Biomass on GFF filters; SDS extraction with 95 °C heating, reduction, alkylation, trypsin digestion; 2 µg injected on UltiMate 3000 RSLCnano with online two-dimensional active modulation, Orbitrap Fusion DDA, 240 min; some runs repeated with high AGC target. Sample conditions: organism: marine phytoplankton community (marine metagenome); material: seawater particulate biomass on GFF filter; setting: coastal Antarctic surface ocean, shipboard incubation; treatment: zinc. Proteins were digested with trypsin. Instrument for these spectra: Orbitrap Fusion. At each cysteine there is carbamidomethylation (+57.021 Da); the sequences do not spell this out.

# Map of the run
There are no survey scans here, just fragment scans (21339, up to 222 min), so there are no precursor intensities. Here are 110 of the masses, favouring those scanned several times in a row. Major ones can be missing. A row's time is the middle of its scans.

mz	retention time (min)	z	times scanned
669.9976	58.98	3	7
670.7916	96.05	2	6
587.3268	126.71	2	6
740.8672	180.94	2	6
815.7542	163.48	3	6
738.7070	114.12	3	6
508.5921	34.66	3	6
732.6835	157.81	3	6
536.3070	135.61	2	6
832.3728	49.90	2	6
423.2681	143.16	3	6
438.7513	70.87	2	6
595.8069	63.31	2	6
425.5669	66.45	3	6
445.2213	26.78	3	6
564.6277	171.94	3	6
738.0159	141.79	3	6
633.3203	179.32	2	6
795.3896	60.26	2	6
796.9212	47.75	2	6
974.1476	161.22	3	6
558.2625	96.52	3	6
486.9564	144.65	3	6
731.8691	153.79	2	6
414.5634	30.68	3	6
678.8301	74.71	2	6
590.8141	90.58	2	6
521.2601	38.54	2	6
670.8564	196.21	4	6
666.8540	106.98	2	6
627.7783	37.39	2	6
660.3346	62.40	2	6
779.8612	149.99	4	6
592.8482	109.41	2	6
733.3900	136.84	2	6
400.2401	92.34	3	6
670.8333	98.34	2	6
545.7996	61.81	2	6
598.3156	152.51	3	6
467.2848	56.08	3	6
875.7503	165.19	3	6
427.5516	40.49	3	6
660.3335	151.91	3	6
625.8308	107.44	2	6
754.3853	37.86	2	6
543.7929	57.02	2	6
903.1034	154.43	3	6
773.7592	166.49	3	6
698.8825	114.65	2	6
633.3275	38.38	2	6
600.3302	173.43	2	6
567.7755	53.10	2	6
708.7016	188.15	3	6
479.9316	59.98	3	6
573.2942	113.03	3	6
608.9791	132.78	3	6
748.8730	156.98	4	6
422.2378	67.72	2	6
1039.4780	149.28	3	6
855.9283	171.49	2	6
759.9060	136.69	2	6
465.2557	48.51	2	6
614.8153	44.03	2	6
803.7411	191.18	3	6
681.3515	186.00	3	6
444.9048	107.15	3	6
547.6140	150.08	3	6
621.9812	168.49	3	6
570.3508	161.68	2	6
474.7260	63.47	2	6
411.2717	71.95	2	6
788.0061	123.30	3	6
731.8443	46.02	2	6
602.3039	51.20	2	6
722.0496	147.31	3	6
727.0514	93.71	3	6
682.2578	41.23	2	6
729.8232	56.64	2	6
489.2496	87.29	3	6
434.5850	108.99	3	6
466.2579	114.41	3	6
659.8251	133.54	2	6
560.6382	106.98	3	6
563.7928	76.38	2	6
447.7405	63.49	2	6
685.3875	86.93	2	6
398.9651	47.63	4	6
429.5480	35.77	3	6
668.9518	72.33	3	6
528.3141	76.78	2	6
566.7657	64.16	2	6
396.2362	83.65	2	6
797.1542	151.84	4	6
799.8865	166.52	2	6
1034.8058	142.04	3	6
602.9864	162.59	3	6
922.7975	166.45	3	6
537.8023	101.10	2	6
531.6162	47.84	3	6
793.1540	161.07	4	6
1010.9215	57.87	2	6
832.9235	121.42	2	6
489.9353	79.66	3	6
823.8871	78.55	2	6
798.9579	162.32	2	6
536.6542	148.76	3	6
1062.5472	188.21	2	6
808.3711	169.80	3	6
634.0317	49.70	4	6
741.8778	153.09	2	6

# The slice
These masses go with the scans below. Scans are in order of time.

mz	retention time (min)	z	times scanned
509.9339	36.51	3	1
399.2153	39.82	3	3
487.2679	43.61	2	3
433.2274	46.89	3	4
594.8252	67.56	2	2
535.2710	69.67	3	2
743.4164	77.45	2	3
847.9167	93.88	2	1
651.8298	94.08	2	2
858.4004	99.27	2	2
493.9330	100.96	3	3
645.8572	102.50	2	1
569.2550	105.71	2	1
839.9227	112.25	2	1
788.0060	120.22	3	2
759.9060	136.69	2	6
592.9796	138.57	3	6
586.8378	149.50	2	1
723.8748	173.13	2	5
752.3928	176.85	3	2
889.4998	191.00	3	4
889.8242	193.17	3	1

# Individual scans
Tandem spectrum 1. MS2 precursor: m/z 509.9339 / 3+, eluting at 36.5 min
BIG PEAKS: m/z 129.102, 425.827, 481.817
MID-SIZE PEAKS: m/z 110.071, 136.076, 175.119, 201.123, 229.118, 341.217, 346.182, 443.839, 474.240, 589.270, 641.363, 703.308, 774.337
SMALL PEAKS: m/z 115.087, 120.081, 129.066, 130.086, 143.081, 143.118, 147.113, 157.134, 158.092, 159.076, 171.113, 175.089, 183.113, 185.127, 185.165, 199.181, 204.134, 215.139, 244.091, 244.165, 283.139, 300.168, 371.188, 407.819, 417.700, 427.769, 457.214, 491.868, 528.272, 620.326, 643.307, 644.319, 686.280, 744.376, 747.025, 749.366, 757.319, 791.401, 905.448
Proposed peptide: NGKVEIIANDQGNR
P(correct): 99%
Fragment annotation: 641.36 (b6) | 175.12 (y1) | 703.31 (y6) | 474.24 (y4) | 774.34 (y7) | 589.27 (y5) | 346.18 (y3) | 757.32 (y7-NH3) | 158.09 (y1-NH3) | 457.21 (y4-NH3) | 686.28 (y6-NH3) | 300.17 (b3) | 528.27 (b5) | 283.14 (b3-NH3) | 620.33 (b12(2+))

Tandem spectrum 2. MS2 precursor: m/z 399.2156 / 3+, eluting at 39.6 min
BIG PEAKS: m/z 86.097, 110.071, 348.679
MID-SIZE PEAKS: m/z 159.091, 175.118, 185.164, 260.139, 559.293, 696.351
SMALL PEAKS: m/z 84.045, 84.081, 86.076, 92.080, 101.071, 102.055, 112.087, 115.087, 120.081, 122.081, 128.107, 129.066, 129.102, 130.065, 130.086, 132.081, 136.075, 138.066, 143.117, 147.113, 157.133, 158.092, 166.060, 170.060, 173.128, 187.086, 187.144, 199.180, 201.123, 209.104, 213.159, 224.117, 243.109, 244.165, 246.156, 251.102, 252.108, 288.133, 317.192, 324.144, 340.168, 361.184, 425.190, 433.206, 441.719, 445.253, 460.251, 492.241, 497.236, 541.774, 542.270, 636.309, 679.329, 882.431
Proposed peptide: IVTWHNQAAR
P(correct): 99%
Fragment annotation: 86.10 (imm L/I) | 110.07 (imm H) | 348.68 (y6(2+)) | 185.16 (a2) | 559.29 (y5) | 696.35 (y6) | 175.12 (y1) | 159.09 (imm W) | 260.14 (internal-TW-CO) | 246.16 (y2) | 433.21 (y7-NH3(2+)) | 441.72 (y7(2+)) | 492.24 (y8(2+)) | 445.25 (y4) | 213.16 (b2) | 84.05 (imm Q-NH3) | 542.27 (y5-NH3) | 324.14 (internal-WH) | 425.19 (internal-TWH) | 882.43 (y7) | 201.12 (internal-VT) | 158.09 (y1-NH3) | 288.13 (internal-TW) | 317.19 (y3) | 252.11 (internal-HN) | 173.13 (internal-VT-CO) | 101.07 (imm Q) | 340.17 (y6-NH3(2+)) | 243.11 (internal-NQ) | 679.33 (y6-NH3) | 541.77 (y9(2+)) | 112.09 (imm R-NH3)

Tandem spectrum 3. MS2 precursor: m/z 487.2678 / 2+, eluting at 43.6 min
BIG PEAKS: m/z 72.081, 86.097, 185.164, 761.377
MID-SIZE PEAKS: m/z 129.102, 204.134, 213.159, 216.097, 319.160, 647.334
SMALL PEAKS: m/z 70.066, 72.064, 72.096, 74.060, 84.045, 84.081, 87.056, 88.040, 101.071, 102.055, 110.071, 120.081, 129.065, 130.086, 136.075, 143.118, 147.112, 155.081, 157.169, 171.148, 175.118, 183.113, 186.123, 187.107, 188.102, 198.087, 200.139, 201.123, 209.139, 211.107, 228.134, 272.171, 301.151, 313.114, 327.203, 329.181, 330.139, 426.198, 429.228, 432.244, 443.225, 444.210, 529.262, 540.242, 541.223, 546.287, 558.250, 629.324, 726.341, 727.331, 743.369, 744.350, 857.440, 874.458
Proposed peptide: no peptide assigned

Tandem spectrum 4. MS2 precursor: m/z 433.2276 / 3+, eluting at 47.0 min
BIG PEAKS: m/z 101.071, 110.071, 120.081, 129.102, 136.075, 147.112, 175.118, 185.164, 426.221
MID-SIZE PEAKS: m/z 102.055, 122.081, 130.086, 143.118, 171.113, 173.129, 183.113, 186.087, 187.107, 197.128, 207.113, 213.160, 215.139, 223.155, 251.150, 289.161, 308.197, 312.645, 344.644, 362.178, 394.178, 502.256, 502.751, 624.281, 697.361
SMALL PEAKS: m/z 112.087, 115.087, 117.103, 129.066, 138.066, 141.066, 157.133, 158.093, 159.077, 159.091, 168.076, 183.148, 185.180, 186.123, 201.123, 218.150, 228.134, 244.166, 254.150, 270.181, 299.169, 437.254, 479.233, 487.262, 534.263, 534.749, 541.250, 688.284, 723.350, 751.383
Proposed peptide: LVQGLVM(+15.99)DHGGR
P(correct): 99%
Fragment annotation: 185.16 (a2) | 110.07 (imm H) | 175.12 (y1) | 426.22 (y4) | 101.07 (imm Q) | 624.28 (y6-CH4SO) | 312.65 (y6-CH4SO(2+)) | 213.16 (b2) | 289.16 (y3) | 394.18 (y7(2+)) | 344.64 (y6(2+)) | 362.18 (y7-CH4SO(2+)) | 534.75 (y10-NH3(2+)) | 479.23 (y9(2+)) | 541.25 (y5) | 158.09 (y1-NH3) | 688.28 (y6) | 112.09 (imm R-NH3) | 299.17 (internal-QGL) | 723.35 (y7-CH4SO) | 270.18 (internal-GLV) | 534.26 (y10-H2O(2+))

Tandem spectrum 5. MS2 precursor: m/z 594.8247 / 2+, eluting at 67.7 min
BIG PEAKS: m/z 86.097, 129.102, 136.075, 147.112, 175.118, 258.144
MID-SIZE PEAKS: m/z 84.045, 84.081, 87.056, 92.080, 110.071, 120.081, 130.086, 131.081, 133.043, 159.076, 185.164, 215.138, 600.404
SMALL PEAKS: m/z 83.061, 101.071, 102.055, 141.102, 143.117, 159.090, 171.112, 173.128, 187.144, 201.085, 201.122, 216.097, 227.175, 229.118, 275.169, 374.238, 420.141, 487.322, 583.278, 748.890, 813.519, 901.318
Proposed peptide: ASGCNVLLVQK
P(correct): 99%
Fragment annotation: 86.10 (imm L/I) | 129.10 (y1-H2O) | 147.11 (y1) | 258.14 (y2-NH3) | 84.08 (imm K-NH3) | 131.08 (a2) | 600.40 (y5) | 133.04 (imm C(cam)) | 84.05 (imm Q-NH3) | 159.08 (b2) | 87.06 (imm N) | 130.09 (y1-NH3) | 101.07 (imm Q) | 487.32 (y4) | 374.24 (y3) | 275.17 (y2) | 813.52 (y7) | 216.10 (b3) | 227.18 (internal-LL)

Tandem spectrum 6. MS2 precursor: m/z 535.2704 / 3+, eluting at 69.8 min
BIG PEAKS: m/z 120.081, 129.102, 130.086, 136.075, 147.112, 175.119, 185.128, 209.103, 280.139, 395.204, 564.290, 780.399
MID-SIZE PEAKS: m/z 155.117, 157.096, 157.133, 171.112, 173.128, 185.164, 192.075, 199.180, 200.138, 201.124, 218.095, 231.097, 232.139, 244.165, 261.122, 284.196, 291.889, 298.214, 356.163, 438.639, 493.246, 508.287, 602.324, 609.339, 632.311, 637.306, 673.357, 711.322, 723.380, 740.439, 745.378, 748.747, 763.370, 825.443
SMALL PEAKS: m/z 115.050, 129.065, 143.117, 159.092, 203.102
Proposed peptide: AHAVGQM(+15.99)LGNTLYGR
P(correct): 99%
Fragment annotation: 136.08 (imm Y) | 564.29 (b6) | 395.20 (y3) | 175.12 (y1) | 209.10 (b2) | 129.10 (internal-VG-CO) | 780.40 (y7) | 280.14 (b3) | 763.37 (y7-NH3) | 711.32 (b7) | 356.16 (b7(2+)) | 723.38 (y6) | 508.29 (y4) | 609.34 (y5) | 157.10 (internal-VG) | 232.14 (y2) | 171.11 (internal-AV) | 143.12 (internal-AV-CO)

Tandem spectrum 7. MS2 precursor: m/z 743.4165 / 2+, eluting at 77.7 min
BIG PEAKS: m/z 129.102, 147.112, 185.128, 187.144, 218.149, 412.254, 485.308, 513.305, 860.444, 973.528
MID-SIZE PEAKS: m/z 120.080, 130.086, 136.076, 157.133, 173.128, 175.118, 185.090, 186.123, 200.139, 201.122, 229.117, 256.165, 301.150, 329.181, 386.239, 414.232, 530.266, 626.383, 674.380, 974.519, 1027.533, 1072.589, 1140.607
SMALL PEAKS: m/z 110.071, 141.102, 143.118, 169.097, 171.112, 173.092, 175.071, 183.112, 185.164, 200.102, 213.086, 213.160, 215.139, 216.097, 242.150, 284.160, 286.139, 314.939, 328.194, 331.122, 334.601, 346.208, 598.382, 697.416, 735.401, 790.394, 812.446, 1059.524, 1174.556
Proposed peptide: KGDIVLGEGSGGLGVK
P(correct): 40%
Lower-ranked matches: KGDILVGEGSGGLGVK (35%); other (25%)
Fragment annotation (top candidate): 129.10 (y1-H2O) | 973.53 (y11) | 147.11 (y1) | 860.44 (y10) | 513.31 (b5) | 485.31 (a5) | 674.38 (y8) | 329.18 (y8-NH3(2+)) | 130.09 (y1-NH3) | 1072.59 (y12) | 186.12 (b2) | 301.15 (b3) | 626.38 (b6) | 414.23 (b4) | 386.24 (a4) | 169.10 (b2-NH3) | 331.12 (internal-GEGS) | 812.45 (b8) | 286.14 (internal-GDI)

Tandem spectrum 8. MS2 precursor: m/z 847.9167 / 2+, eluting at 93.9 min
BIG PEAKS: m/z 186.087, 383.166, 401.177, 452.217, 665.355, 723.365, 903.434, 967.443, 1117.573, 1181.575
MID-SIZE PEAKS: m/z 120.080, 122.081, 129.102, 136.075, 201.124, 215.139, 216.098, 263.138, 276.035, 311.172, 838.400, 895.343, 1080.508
Proposed peptide: unidentified

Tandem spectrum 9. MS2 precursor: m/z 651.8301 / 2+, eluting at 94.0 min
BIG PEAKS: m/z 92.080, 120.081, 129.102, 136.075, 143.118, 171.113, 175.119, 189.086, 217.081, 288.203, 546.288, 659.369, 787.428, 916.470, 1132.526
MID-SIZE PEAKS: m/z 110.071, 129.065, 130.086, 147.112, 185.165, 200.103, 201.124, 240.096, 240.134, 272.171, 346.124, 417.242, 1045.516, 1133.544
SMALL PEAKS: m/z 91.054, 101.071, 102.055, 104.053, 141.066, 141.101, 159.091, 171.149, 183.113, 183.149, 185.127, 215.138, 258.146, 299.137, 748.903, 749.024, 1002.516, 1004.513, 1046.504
Proposed peptide: GLSEEQIEEIR
P(correct): 99%
Fragment annotation: 143.12 (a2) | 171.11 (b2) | 175.12 (y1) | 916.47 (y7) | 217.08 (internal-SE) | 659.37 (y5) | 288.20 (y2) | 546.29 (y4) | 787.43 (y6) | 189.09 (internal-SE-CO) | 417.24 (y3) | 240.13 (b3-H2O) | 1045.52 (y8) | 346.12 (internal-SEE) | 201.12 (internal-LS) | 101.07 (imm Q) | 102.06 (imm E) | 183.11 (internal-LS-H2O) | 258.15 (b3)

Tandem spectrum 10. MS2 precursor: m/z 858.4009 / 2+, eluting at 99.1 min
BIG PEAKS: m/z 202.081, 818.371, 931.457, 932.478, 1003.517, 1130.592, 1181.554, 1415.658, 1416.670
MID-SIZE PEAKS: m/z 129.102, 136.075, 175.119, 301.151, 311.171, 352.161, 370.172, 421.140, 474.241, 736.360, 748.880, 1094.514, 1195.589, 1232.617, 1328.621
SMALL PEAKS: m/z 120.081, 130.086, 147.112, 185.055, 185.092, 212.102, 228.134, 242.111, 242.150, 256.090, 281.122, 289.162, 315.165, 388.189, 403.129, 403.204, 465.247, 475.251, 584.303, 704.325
Proposed peptide: SNVSAYFHYMNINR
P(correct): 90%
Fragment annotation: 202.08 (b2) | 1416.67 (y11 isotope) | 1415.66 (y11) | 1094.51 (y8) | 370.17 (b4-H2O) | 301.15 (b3) | 1328.62 (y10) | 175.12 (y1) | 136.08 (imm Y) | 289.16 (y2) | 120.08 (imm F) | 388.19 (b4) | 185.06 (b2-NH3)

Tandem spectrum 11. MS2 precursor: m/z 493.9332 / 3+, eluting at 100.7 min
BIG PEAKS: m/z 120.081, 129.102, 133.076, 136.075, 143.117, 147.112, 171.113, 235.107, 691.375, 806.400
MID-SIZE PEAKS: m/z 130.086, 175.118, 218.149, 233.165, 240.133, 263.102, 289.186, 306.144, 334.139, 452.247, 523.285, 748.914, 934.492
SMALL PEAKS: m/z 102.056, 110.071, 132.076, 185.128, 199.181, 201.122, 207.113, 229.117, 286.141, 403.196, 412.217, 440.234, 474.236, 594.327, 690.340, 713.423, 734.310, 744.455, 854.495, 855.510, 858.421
Proposed peptide: VADFIKDPAAYAAK
P(correct): 99%
Fragment annotation: 129.10 (y1-H2O) | 120.08 (imm F) | 143.12 (a2) | 136.08 (imm Y) | 691.38 (y7) | 147.11 (y1) | 171.11 (b2) | 235.11 (internal-AY) | 806.40 (y8) | 452.25 (y4) | 218.15 (y2) | 934.49 (y9) | 130.09 (y1-NH3) | 263.10 (internal-DF) | 289.19 (y3) | 334.14 (internal-ADF) | 306.14 (internal-AAY) | 240.13 (internal-PAA) | 523.29 (y5) | 474.24 (internal-PAAYA) | 286.14 (b3) | 201.12 (y2-NH3) | 207.11 (internal-AY-CO) | 594.33 (y6) | 403.20 (internal-PAAY) | 412.22 (internal-KDPA)

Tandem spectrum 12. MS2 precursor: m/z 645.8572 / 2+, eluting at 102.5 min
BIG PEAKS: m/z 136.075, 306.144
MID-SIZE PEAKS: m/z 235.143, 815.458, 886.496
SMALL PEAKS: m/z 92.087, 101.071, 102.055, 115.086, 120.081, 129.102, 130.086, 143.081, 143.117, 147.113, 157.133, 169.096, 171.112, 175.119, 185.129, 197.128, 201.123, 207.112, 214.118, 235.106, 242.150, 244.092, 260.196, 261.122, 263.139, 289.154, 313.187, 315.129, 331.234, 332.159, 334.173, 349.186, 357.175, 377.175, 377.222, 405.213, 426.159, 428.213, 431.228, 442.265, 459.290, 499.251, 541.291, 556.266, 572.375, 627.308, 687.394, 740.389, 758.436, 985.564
Proposed peptide: AAYVAGADLQALK
P(correct): 99%
Fragment annotation: 136.08 (imm Y) | 306.14 (b3) | 886.50 (y9) | 235.14 (internal-YV-CO) | 815.46 (y8) | 985.56 (y10) | 147.11 (y1) | 331.23 (y3) | 143.08 (b2) | 572.38 (y5) | 263.14 (internal-YV) | 428.21 (internal-ADLQ) | 334.17 (internal-AYV) | 242.15 (internal-LQ) | 405.21 (b4) | 115.09 (a2) | 129.10 (y1-H2O) | 313.19 (internal-LQA) | 459.29 (y4) | 101.07 (imm Q) | 687.39 (y6) | 130.09 (y1-NH3) | 171.11 (internal-VA) | 235.11 (internal-AY) | 357.18 (internal-DLQ) | 207.11 (internal-AY-CO) | 315.13 (internal-AGAD) | 442.27 (y4-NH3) | 244.09 (internal-GAD) | 143.12 (internal-VA-CO) | 260.20 (y2) | 758.44 (y7) | 157.13 (internal-AL-CO) | 185.13 (internal-AL)

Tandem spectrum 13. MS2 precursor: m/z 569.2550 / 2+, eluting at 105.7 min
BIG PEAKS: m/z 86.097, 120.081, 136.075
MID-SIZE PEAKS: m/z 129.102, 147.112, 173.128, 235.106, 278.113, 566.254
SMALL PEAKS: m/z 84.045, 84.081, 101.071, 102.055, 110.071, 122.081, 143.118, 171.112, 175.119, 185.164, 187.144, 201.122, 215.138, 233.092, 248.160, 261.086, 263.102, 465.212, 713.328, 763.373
Proposed peptide: YNFFTGCTK
P(correct): 99%
Fragment annotation: 136.08 (imm Y) | 120.08 (imm F) | 147.11 (y1) | 566.25 (y5) | 278.11 (b2) | 129.10 (y1-H2O) | 84.08 (imm K-NH3) | 713.33 (y6) | 465.21 (y4) | 248.16 (y2) | 261.09 (b2-NH3)

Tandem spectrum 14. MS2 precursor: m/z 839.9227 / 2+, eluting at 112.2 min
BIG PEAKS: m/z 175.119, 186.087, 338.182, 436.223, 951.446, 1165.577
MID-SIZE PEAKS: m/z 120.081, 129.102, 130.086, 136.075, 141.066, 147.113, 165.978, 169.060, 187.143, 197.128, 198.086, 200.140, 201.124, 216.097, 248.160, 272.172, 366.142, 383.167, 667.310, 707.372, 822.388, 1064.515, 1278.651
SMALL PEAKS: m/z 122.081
Proposed peptide: unknown

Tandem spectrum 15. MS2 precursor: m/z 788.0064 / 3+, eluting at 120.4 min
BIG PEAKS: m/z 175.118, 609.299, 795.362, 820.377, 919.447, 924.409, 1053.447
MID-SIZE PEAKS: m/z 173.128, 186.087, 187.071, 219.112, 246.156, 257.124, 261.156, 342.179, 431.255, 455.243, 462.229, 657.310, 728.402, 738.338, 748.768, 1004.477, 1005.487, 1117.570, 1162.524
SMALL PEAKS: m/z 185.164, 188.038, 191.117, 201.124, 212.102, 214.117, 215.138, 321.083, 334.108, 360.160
Proposed peptide: no reliable match

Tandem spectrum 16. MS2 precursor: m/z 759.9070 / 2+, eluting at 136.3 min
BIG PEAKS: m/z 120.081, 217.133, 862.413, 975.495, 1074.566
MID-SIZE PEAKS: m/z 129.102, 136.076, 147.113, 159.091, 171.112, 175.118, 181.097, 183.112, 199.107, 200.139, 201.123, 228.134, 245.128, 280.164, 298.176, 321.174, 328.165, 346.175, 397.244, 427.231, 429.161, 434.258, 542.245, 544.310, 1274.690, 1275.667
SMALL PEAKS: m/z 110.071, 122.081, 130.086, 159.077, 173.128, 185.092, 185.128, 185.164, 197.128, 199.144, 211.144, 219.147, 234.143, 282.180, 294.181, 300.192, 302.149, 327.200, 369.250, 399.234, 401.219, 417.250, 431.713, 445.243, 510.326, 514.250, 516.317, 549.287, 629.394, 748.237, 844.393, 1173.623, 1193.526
Proposed peptide: FPTVVLPSEDLSSK
P(correct): 99%
Fragment annotation: 862.41 (y8) | 120.08 (imm F) | 975.50 (y9) | 1074.57 (y10) | 217.13 (a2) | 298.18 (internal-PTV) | 328.17 (b3-H2O) | 429.16 (internal-PSED) | 245.13 (b2) | 129.10 (y1-H2O) | 1274.69 (y12) | 280.16 (internal-PTV-H2O) | 397.24 (internal-PTVV) | 199.11 (internal-PT) | 201.12 (internal-TV) | 181.10 (internal-PT-H2O) | 147.11 (y1) | 434.26 (y4) | 427.23 (b4-H2O) | 346.18 (b3) | 171.11 (internal-PT-CO) | 183.11 (internal-TV-H2O) | 321.17 (y3) | 542.25 (internal-PSEDL) | 544.31 (b5) | 516.32 (a5) | 173.13 (internal-TV-CO) | 844.39 (y8-H2O) | 417.25 (a4) | 445.24 (b4) | 1173.62 (y11) | 300.19 (internal-TVV) | 510.33 (internal-PTVVL) | 282.18 (internal-TVV-H2O) | 199.14 (internal-VV) | 130.09 (y1-NH3) | 549.29 (y5) | 431.71 (y8(2+)) | 211.14 (internal-LP) | 234.14 (y2) | 185.09 (internal-PS)

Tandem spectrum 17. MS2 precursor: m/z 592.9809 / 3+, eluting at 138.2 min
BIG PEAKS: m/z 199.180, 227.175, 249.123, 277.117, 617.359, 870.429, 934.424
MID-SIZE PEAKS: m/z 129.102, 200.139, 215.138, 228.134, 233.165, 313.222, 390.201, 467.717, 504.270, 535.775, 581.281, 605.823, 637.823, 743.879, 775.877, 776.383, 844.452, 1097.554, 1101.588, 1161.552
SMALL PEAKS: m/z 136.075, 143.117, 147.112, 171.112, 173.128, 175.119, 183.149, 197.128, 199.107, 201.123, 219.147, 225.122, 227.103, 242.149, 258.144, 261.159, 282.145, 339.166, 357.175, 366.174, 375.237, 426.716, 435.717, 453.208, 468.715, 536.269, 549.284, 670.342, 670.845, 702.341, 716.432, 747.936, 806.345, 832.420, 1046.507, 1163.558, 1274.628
Proposed peptide: LLFELGGIPEREM(+15.99)EK
P(correct): 65%
Lower-ranked matches: LLFELGGIP(+15.99)EREMEK (5%); other (30%)
Fragment annotation (top candidate): 199.18 (a2) | 934.42 (y7) | 870.43 (y7-CH4SO) | 227.18 (b2) | 637.82 (y11(2+)) | 467.72 (y7(2+)) | 776.38 (y13(2+) isotope) | 581.28 (y10(2+)) | 605.82 (y11-CH4SO(2+)) | 743.88 (y13-CH4SO(2+)) | 775.88 (y13(2+)) | 228.13 (internal-LGG) | 1097.55 (y10-CH4SO) | 129.10 (y1-H2O) | 1161.55 (y10) | 390.20 (internal-LFE) | 549.28 (y10-CH4SO(2+)) | 435.72 (y7-CH4SO(2+)) | 147.11 (y1) | 670.85 (y12-CH4SO(2+) isotope) | 670.34 (y12-CH4SO(2+)) | 1274.63 (y11) | 702.34 (y12(2+)) | 832.42 (y14(2+)) | 258.14 (y2-H2O) | 357.18 (internal-ELGG)

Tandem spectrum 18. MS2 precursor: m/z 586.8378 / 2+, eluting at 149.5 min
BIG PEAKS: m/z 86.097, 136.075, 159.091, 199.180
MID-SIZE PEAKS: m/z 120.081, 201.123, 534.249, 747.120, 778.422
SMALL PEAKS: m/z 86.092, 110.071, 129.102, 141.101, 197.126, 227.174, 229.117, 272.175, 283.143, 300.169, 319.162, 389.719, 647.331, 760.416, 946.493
Proposed peptide: ILWLISQGDK
P(correct): 99%
Fragment annotation: 86.10 (imm L/I) | 159.09 (imm W) | 199.18 (a2) | 534.25 (y5) | 201.12 (internal-IS) | 129.10 (y1-H2O) | 227.17 (b2) | 647.33 (y6) | 760.42 (y7) | 300.17 (internal-LW) | 319.16 (y3) | 946.49 (y8) | 272.18 (internal-LW-CO)

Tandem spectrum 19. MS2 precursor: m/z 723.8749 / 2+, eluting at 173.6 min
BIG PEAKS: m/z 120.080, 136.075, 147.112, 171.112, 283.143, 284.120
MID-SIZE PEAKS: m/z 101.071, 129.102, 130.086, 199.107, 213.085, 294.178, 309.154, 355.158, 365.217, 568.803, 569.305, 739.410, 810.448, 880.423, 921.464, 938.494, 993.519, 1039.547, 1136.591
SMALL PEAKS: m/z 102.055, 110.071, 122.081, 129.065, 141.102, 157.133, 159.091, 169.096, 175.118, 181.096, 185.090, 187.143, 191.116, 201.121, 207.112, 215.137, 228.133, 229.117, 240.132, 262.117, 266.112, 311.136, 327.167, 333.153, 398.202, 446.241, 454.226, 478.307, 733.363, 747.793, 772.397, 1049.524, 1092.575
Proposed peptide: YFPTQAFNLAFK
P(correct): 75%
Lower-ranked matches: other (25%)
Fragment annotation: 120.08 (imm F) | 136.08 (imm Y) | 283.14 (a2) | 171.11 (internal-PT-CO) | 147.11 (y1) | 129.10 (y1-H2O) | 810.45 (y7) | 294.18 (y2) | 1039.55 (y9) | 101.07 (imm Q) | 1136.59 (y10) | 199.11 (internal-PT) | 938.49 (y8) | 921.46 (y8-NH3) | 739.41 (y6) | 130.09 (y1-NH3) | 568.80 (y10(2+)) | 365.22 (y3) | 311.14 (b2) | 398.20 (internal-PTQA) | 478.31 (y4) | 181.10 (internal-PT-H2O) | 262.12 (internal-FN) | 333.15 (internal-AFN) | 228.13 (internal-NL)

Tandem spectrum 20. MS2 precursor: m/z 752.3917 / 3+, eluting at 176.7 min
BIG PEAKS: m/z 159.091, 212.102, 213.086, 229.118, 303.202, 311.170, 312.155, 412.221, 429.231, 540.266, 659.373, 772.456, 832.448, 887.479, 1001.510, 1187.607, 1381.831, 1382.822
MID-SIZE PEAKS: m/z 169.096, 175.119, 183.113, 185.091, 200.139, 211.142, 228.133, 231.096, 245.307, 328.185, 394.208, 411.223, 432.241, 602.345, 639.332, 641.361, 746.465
Proposed peptide: ETVVEVPNVTWNDIGGLEGVK
P(correct): 99%
Fragment annotation: 159.09 (imm W) | 659.37 (y7) | 312.16 (b3-H2O) | 311.17 (internal-VPN) | 212.10 (internal-PN) | 229.12 (internal-VE) | 540.27 (b5-H2O) | 213.09 (b2-H2O) | 429.23 (b4) | 1187.61 (y11) | 887.48 (y9) | 772.46 (y8) | 303.20 (y3) | 1001.51 (y10) | 411.22 (b4-H2O) | 228.13 (internal-IGG) | 602.35 (y6) | 432.24 (y4) | 639.33 (b6-H2O) | 641.36 (y7-H2O) | 328.19 (internal-VVE) | 231.10 (b2)

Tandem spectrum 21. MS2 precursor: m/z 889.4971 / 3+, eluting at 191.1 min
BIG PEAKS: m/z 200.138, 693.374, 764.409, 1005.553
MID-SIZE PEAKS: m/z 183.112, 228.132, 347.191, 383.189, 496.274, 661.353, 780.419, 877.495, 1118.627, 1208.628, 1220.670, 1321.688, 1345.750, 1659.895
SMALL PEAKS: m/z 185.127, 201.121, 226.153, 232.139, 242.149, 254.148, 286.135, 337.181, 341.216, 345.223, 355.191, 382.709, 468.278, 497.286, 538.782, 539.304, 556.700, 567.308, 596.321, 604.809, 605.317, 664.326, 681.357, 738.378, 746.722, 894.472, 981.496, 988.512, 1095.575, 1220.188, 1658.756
Proposed peptide: NIPGVELANVNSLNLLQLAPGGHLGR
P(correct): 90%
Fragment annotation: 693.37 (y7) | 200.14 (a2) | 764.41 (y8) | 1005.55 (y10) | 877.50 (y9) | 347.19 (y7(2+)) | 1118.63 (y11) | 1321.69 (b13) | 228.13 (b2) | 383.19 (internal-PGVE) | 1208.63 (b12) | 1345.75 (y13) | 1659.90 (y16) | 496.27 (internal-PGVEL) | 183.11 (internal-SL-H2O) | 567.31 (internal-PGVELA) | 242.15 (internal-LQ) | 596.32 (y6) | 539.30 (y5) | 382.71 (y8(2+)) | 254.15 (internal-PGV) | 1220.19 (y24(2+)) | 988.51 (y10-NH3) | 345.22 (y3) | 341.22 (internal-LNL) | 232.14 (y2) | 286.14 (internal-GVE) | 201.12 (internal-SL) | 185.13 (internal-LA)

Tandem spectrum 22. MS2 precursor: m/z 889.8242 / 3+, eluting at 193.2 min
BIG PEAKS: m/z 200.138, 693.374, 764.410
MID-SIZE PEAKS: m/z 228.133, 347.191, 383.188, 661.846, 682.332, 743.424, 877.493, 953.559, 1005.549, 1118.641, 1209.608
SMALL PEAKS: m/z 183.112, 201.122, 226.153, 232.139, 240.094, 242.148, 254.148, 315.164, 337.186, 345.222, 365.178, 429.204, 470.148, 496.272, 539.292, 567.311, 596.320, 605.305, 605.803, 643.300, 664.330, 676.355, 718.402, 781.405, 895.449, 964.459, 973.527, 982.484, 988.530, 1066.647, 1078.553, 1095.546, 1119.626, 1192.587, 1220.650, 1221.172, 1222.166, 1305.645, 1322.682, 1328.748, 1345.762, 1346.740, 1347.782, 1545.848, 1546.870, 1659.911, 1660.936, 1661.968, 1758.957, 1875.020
Compared with scan 21, the neutral mass is about 0.98 Da heavier. Shared peaks include scan 21's y7, y7(2+), y8, y9, y10, y11, y13 and y16. Moved by the same mass: that scan's b12 to 1209.61, b13 to 1322.68.
Proposed peptide: NIPGVELAN(+0.98)VNSLNLLQLAPGGHLGR
P(correct): 60%
Lower-ranked matches: NIPGVELANVN(+0.98)SLNLLQLAPGGHLGR (5%); other (35%)
Fragment annotation (top candidate): 693.37 (y7) | 200.14 (a2) | 764.41 (y8) | 1005.55 (y10) | 877.49 (y9) | 347.19 (y7(2+)) | 228.13 (b2) | 1118.64 (y11) | 383.19 (internal-PGVE) | 1209.61 (b12) | 1322.68 (b13) | 254.15 (internal-PGV) | 1345.76 (y13) | 567.31 (internal-PGVELA) | 496.27 (internal-PGVEL) | 183.11 (internal-SL-H2O) | 596.32 (y6) | 1192.59 (b12-NH3) | 988.53 (y10-NH3) | 1220.65 (y24(2+)) | 676.36 (y7-NH3) | 232.14 (y2) | 242.15 (internal-LQ) | 1328.75 (y13-NH3) | 201.12 (internal-SL) | 1659.91 (y16) | 345.22 (y3) | 315.16 (internal-NSL) | 429.20 (internal-NSLN) | 365.18 (b4-NH3) | 1305.65 (b13-NH3)

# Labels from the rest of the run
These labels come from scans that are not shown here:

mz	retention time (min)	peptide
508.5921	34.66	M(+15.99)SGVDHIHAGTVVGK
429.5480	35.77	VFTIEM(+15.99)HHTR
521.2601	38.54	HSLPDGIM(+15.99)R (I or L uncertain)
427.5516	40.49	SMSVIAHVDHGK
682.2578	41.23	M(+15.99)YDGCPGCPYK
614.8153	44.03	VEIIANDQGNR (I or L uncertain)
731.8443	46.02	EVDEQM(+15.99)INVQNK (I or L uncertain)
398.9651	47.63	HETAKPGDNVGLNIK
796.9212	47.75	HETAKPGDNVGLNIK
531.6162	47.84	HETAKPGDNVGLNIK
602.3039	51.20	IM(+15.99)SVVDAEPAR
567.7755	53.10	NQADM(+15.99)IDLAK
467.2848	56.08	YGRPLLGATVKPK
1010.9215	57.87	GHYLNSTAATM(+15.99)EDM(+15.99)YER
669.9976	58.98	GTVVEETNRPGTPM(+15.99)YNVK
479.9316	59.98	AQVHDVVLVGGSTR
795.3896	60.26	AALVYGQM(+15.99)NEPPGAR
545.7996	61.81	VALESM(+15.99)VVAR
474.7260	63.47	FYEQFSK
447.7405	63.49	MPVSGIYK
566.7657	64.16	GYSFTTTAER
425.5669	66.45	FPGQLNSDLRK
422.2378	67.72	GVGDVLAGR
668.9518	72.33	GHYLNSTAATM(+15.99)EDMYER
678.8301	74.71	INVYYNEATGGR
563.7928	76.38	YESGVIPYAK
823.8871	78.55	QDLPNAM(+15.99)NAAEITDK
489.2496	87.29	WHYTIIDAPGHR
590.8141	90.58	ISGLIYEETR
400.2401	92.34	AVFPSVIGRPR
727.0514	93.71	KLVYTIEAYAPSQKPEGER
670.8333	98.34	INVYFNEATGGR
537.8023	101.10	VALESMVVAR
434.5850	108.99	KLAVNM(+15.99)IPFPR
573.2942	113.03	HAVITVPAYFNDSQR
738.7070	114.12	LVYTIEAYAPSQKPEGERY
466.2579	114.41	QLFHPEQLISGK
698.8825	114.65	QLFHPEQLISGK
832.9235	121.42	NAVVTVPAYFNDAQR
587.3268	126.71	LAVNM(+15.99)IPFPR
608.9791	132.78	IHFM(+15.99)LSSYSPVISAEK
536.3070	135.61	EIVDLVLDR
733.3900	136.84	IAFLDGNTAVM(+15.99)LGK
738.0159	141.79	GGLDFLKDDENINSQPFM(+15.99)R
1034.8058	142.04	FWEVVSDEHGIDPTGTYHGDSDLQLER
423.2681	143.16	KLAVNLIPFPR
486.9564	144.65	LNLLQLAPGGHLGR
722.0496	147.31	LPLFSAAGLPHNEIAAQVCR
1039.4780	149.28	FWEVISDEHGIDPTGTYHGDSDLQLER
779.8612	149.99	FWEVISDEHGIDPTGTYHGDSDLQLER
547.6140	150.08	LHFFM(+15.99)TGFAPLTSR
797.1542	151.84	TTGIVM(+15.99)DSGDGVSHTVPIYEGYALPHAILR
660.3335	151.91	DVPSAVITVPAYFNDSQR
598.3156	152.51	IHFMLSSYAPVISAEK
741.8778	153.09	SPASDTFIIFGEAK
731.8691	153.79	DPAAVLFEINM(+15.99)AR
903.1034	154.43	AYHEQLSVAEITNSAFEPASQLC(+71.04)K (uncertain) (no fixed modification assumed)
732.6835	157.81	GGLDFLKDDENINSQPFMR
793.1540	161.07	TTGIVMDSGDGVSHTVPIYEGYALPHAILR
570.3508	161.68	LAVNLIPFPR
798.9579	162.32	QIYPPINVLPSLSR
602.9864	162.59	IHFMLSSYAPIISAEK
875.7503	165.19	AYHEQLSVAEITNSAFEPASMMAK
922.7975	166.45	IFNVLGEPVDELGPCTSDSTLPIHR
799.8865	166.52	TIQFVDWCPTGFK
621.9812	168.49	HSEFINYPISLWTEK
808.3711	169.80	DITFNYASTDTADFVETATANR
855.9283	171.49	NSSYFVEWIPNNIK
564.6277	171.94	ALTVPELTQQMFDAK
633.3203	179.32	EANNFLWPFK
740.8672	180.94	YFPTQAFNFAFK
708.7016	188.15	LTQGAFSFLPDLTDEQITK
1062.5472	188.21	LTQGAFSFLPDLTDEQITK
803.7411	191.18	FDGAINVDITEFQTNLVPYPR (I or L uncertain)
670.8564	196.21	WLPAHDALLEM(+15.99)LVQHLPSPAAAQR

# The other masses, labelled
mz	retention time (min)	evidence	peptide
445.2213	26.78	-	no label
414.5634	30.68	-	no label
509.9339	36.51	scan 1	NGKVEIIANDQGNR
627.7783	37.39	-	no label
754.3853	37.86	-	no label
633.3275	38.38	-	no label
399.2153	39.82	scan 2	IVTWHNQAAR
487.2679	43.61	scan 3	no label
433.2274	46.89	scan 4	LVQGLVM(+15.99)DHGGR
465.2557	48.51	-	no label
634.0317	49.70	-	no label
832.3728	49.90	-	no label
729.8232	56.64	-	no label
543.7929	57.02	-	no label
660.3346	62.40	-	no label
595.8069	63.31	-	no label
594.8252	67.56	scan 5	ASGCNVLLVQK
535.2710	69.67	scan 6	AHAVGQM(+15.99)LGNTLYGR
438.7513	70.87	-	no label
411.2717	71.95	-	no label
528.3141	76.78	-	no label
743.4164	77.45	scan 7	KGDIVLGEGSGGLGVK (only a guess)
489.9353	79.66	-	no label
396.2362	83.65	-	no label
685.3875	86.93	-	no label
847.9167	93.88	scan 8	no label
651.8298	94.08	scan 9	GLSEEQIEEIR
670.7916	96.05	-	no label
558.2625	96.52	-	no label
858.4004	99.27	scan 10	SNVSAYFHYMNINR
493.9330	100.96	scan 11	VADFIKDPAAYAAK
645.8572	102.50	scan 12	AAYVAGADLQALK
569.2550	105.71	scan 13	YNFFTGCTK
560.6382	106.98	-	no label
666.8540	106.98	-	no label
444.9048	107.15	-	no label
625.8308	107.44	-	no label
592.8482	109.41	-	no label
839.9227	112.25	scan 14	no label
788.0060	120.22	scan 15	no label
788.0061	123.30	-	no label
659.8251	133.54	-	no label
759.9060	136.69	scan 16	FPTVVLPSEDLSSK
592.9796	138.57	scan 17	LLFELGGIPEREM(+15.99)EK (uncertain)
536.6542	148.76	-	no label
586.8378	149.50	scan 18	ILWLISQGDK
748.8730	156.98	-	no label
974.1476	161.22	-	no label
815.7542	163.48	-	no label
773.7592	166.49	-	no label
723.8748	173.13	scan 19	YFPTQAFNLAFK (uncertain)
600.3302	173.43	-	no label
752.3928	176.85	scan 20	ETVVEVPNVTWNDIGGLEGVK
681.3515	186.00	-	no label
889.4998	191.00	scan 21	NIPGVELANVNSLNLLQLAPGGHLGR
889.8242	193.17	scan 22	NIPGVELAN(+0.98)VNSLNLLQLAPGGHLGR (uncertain)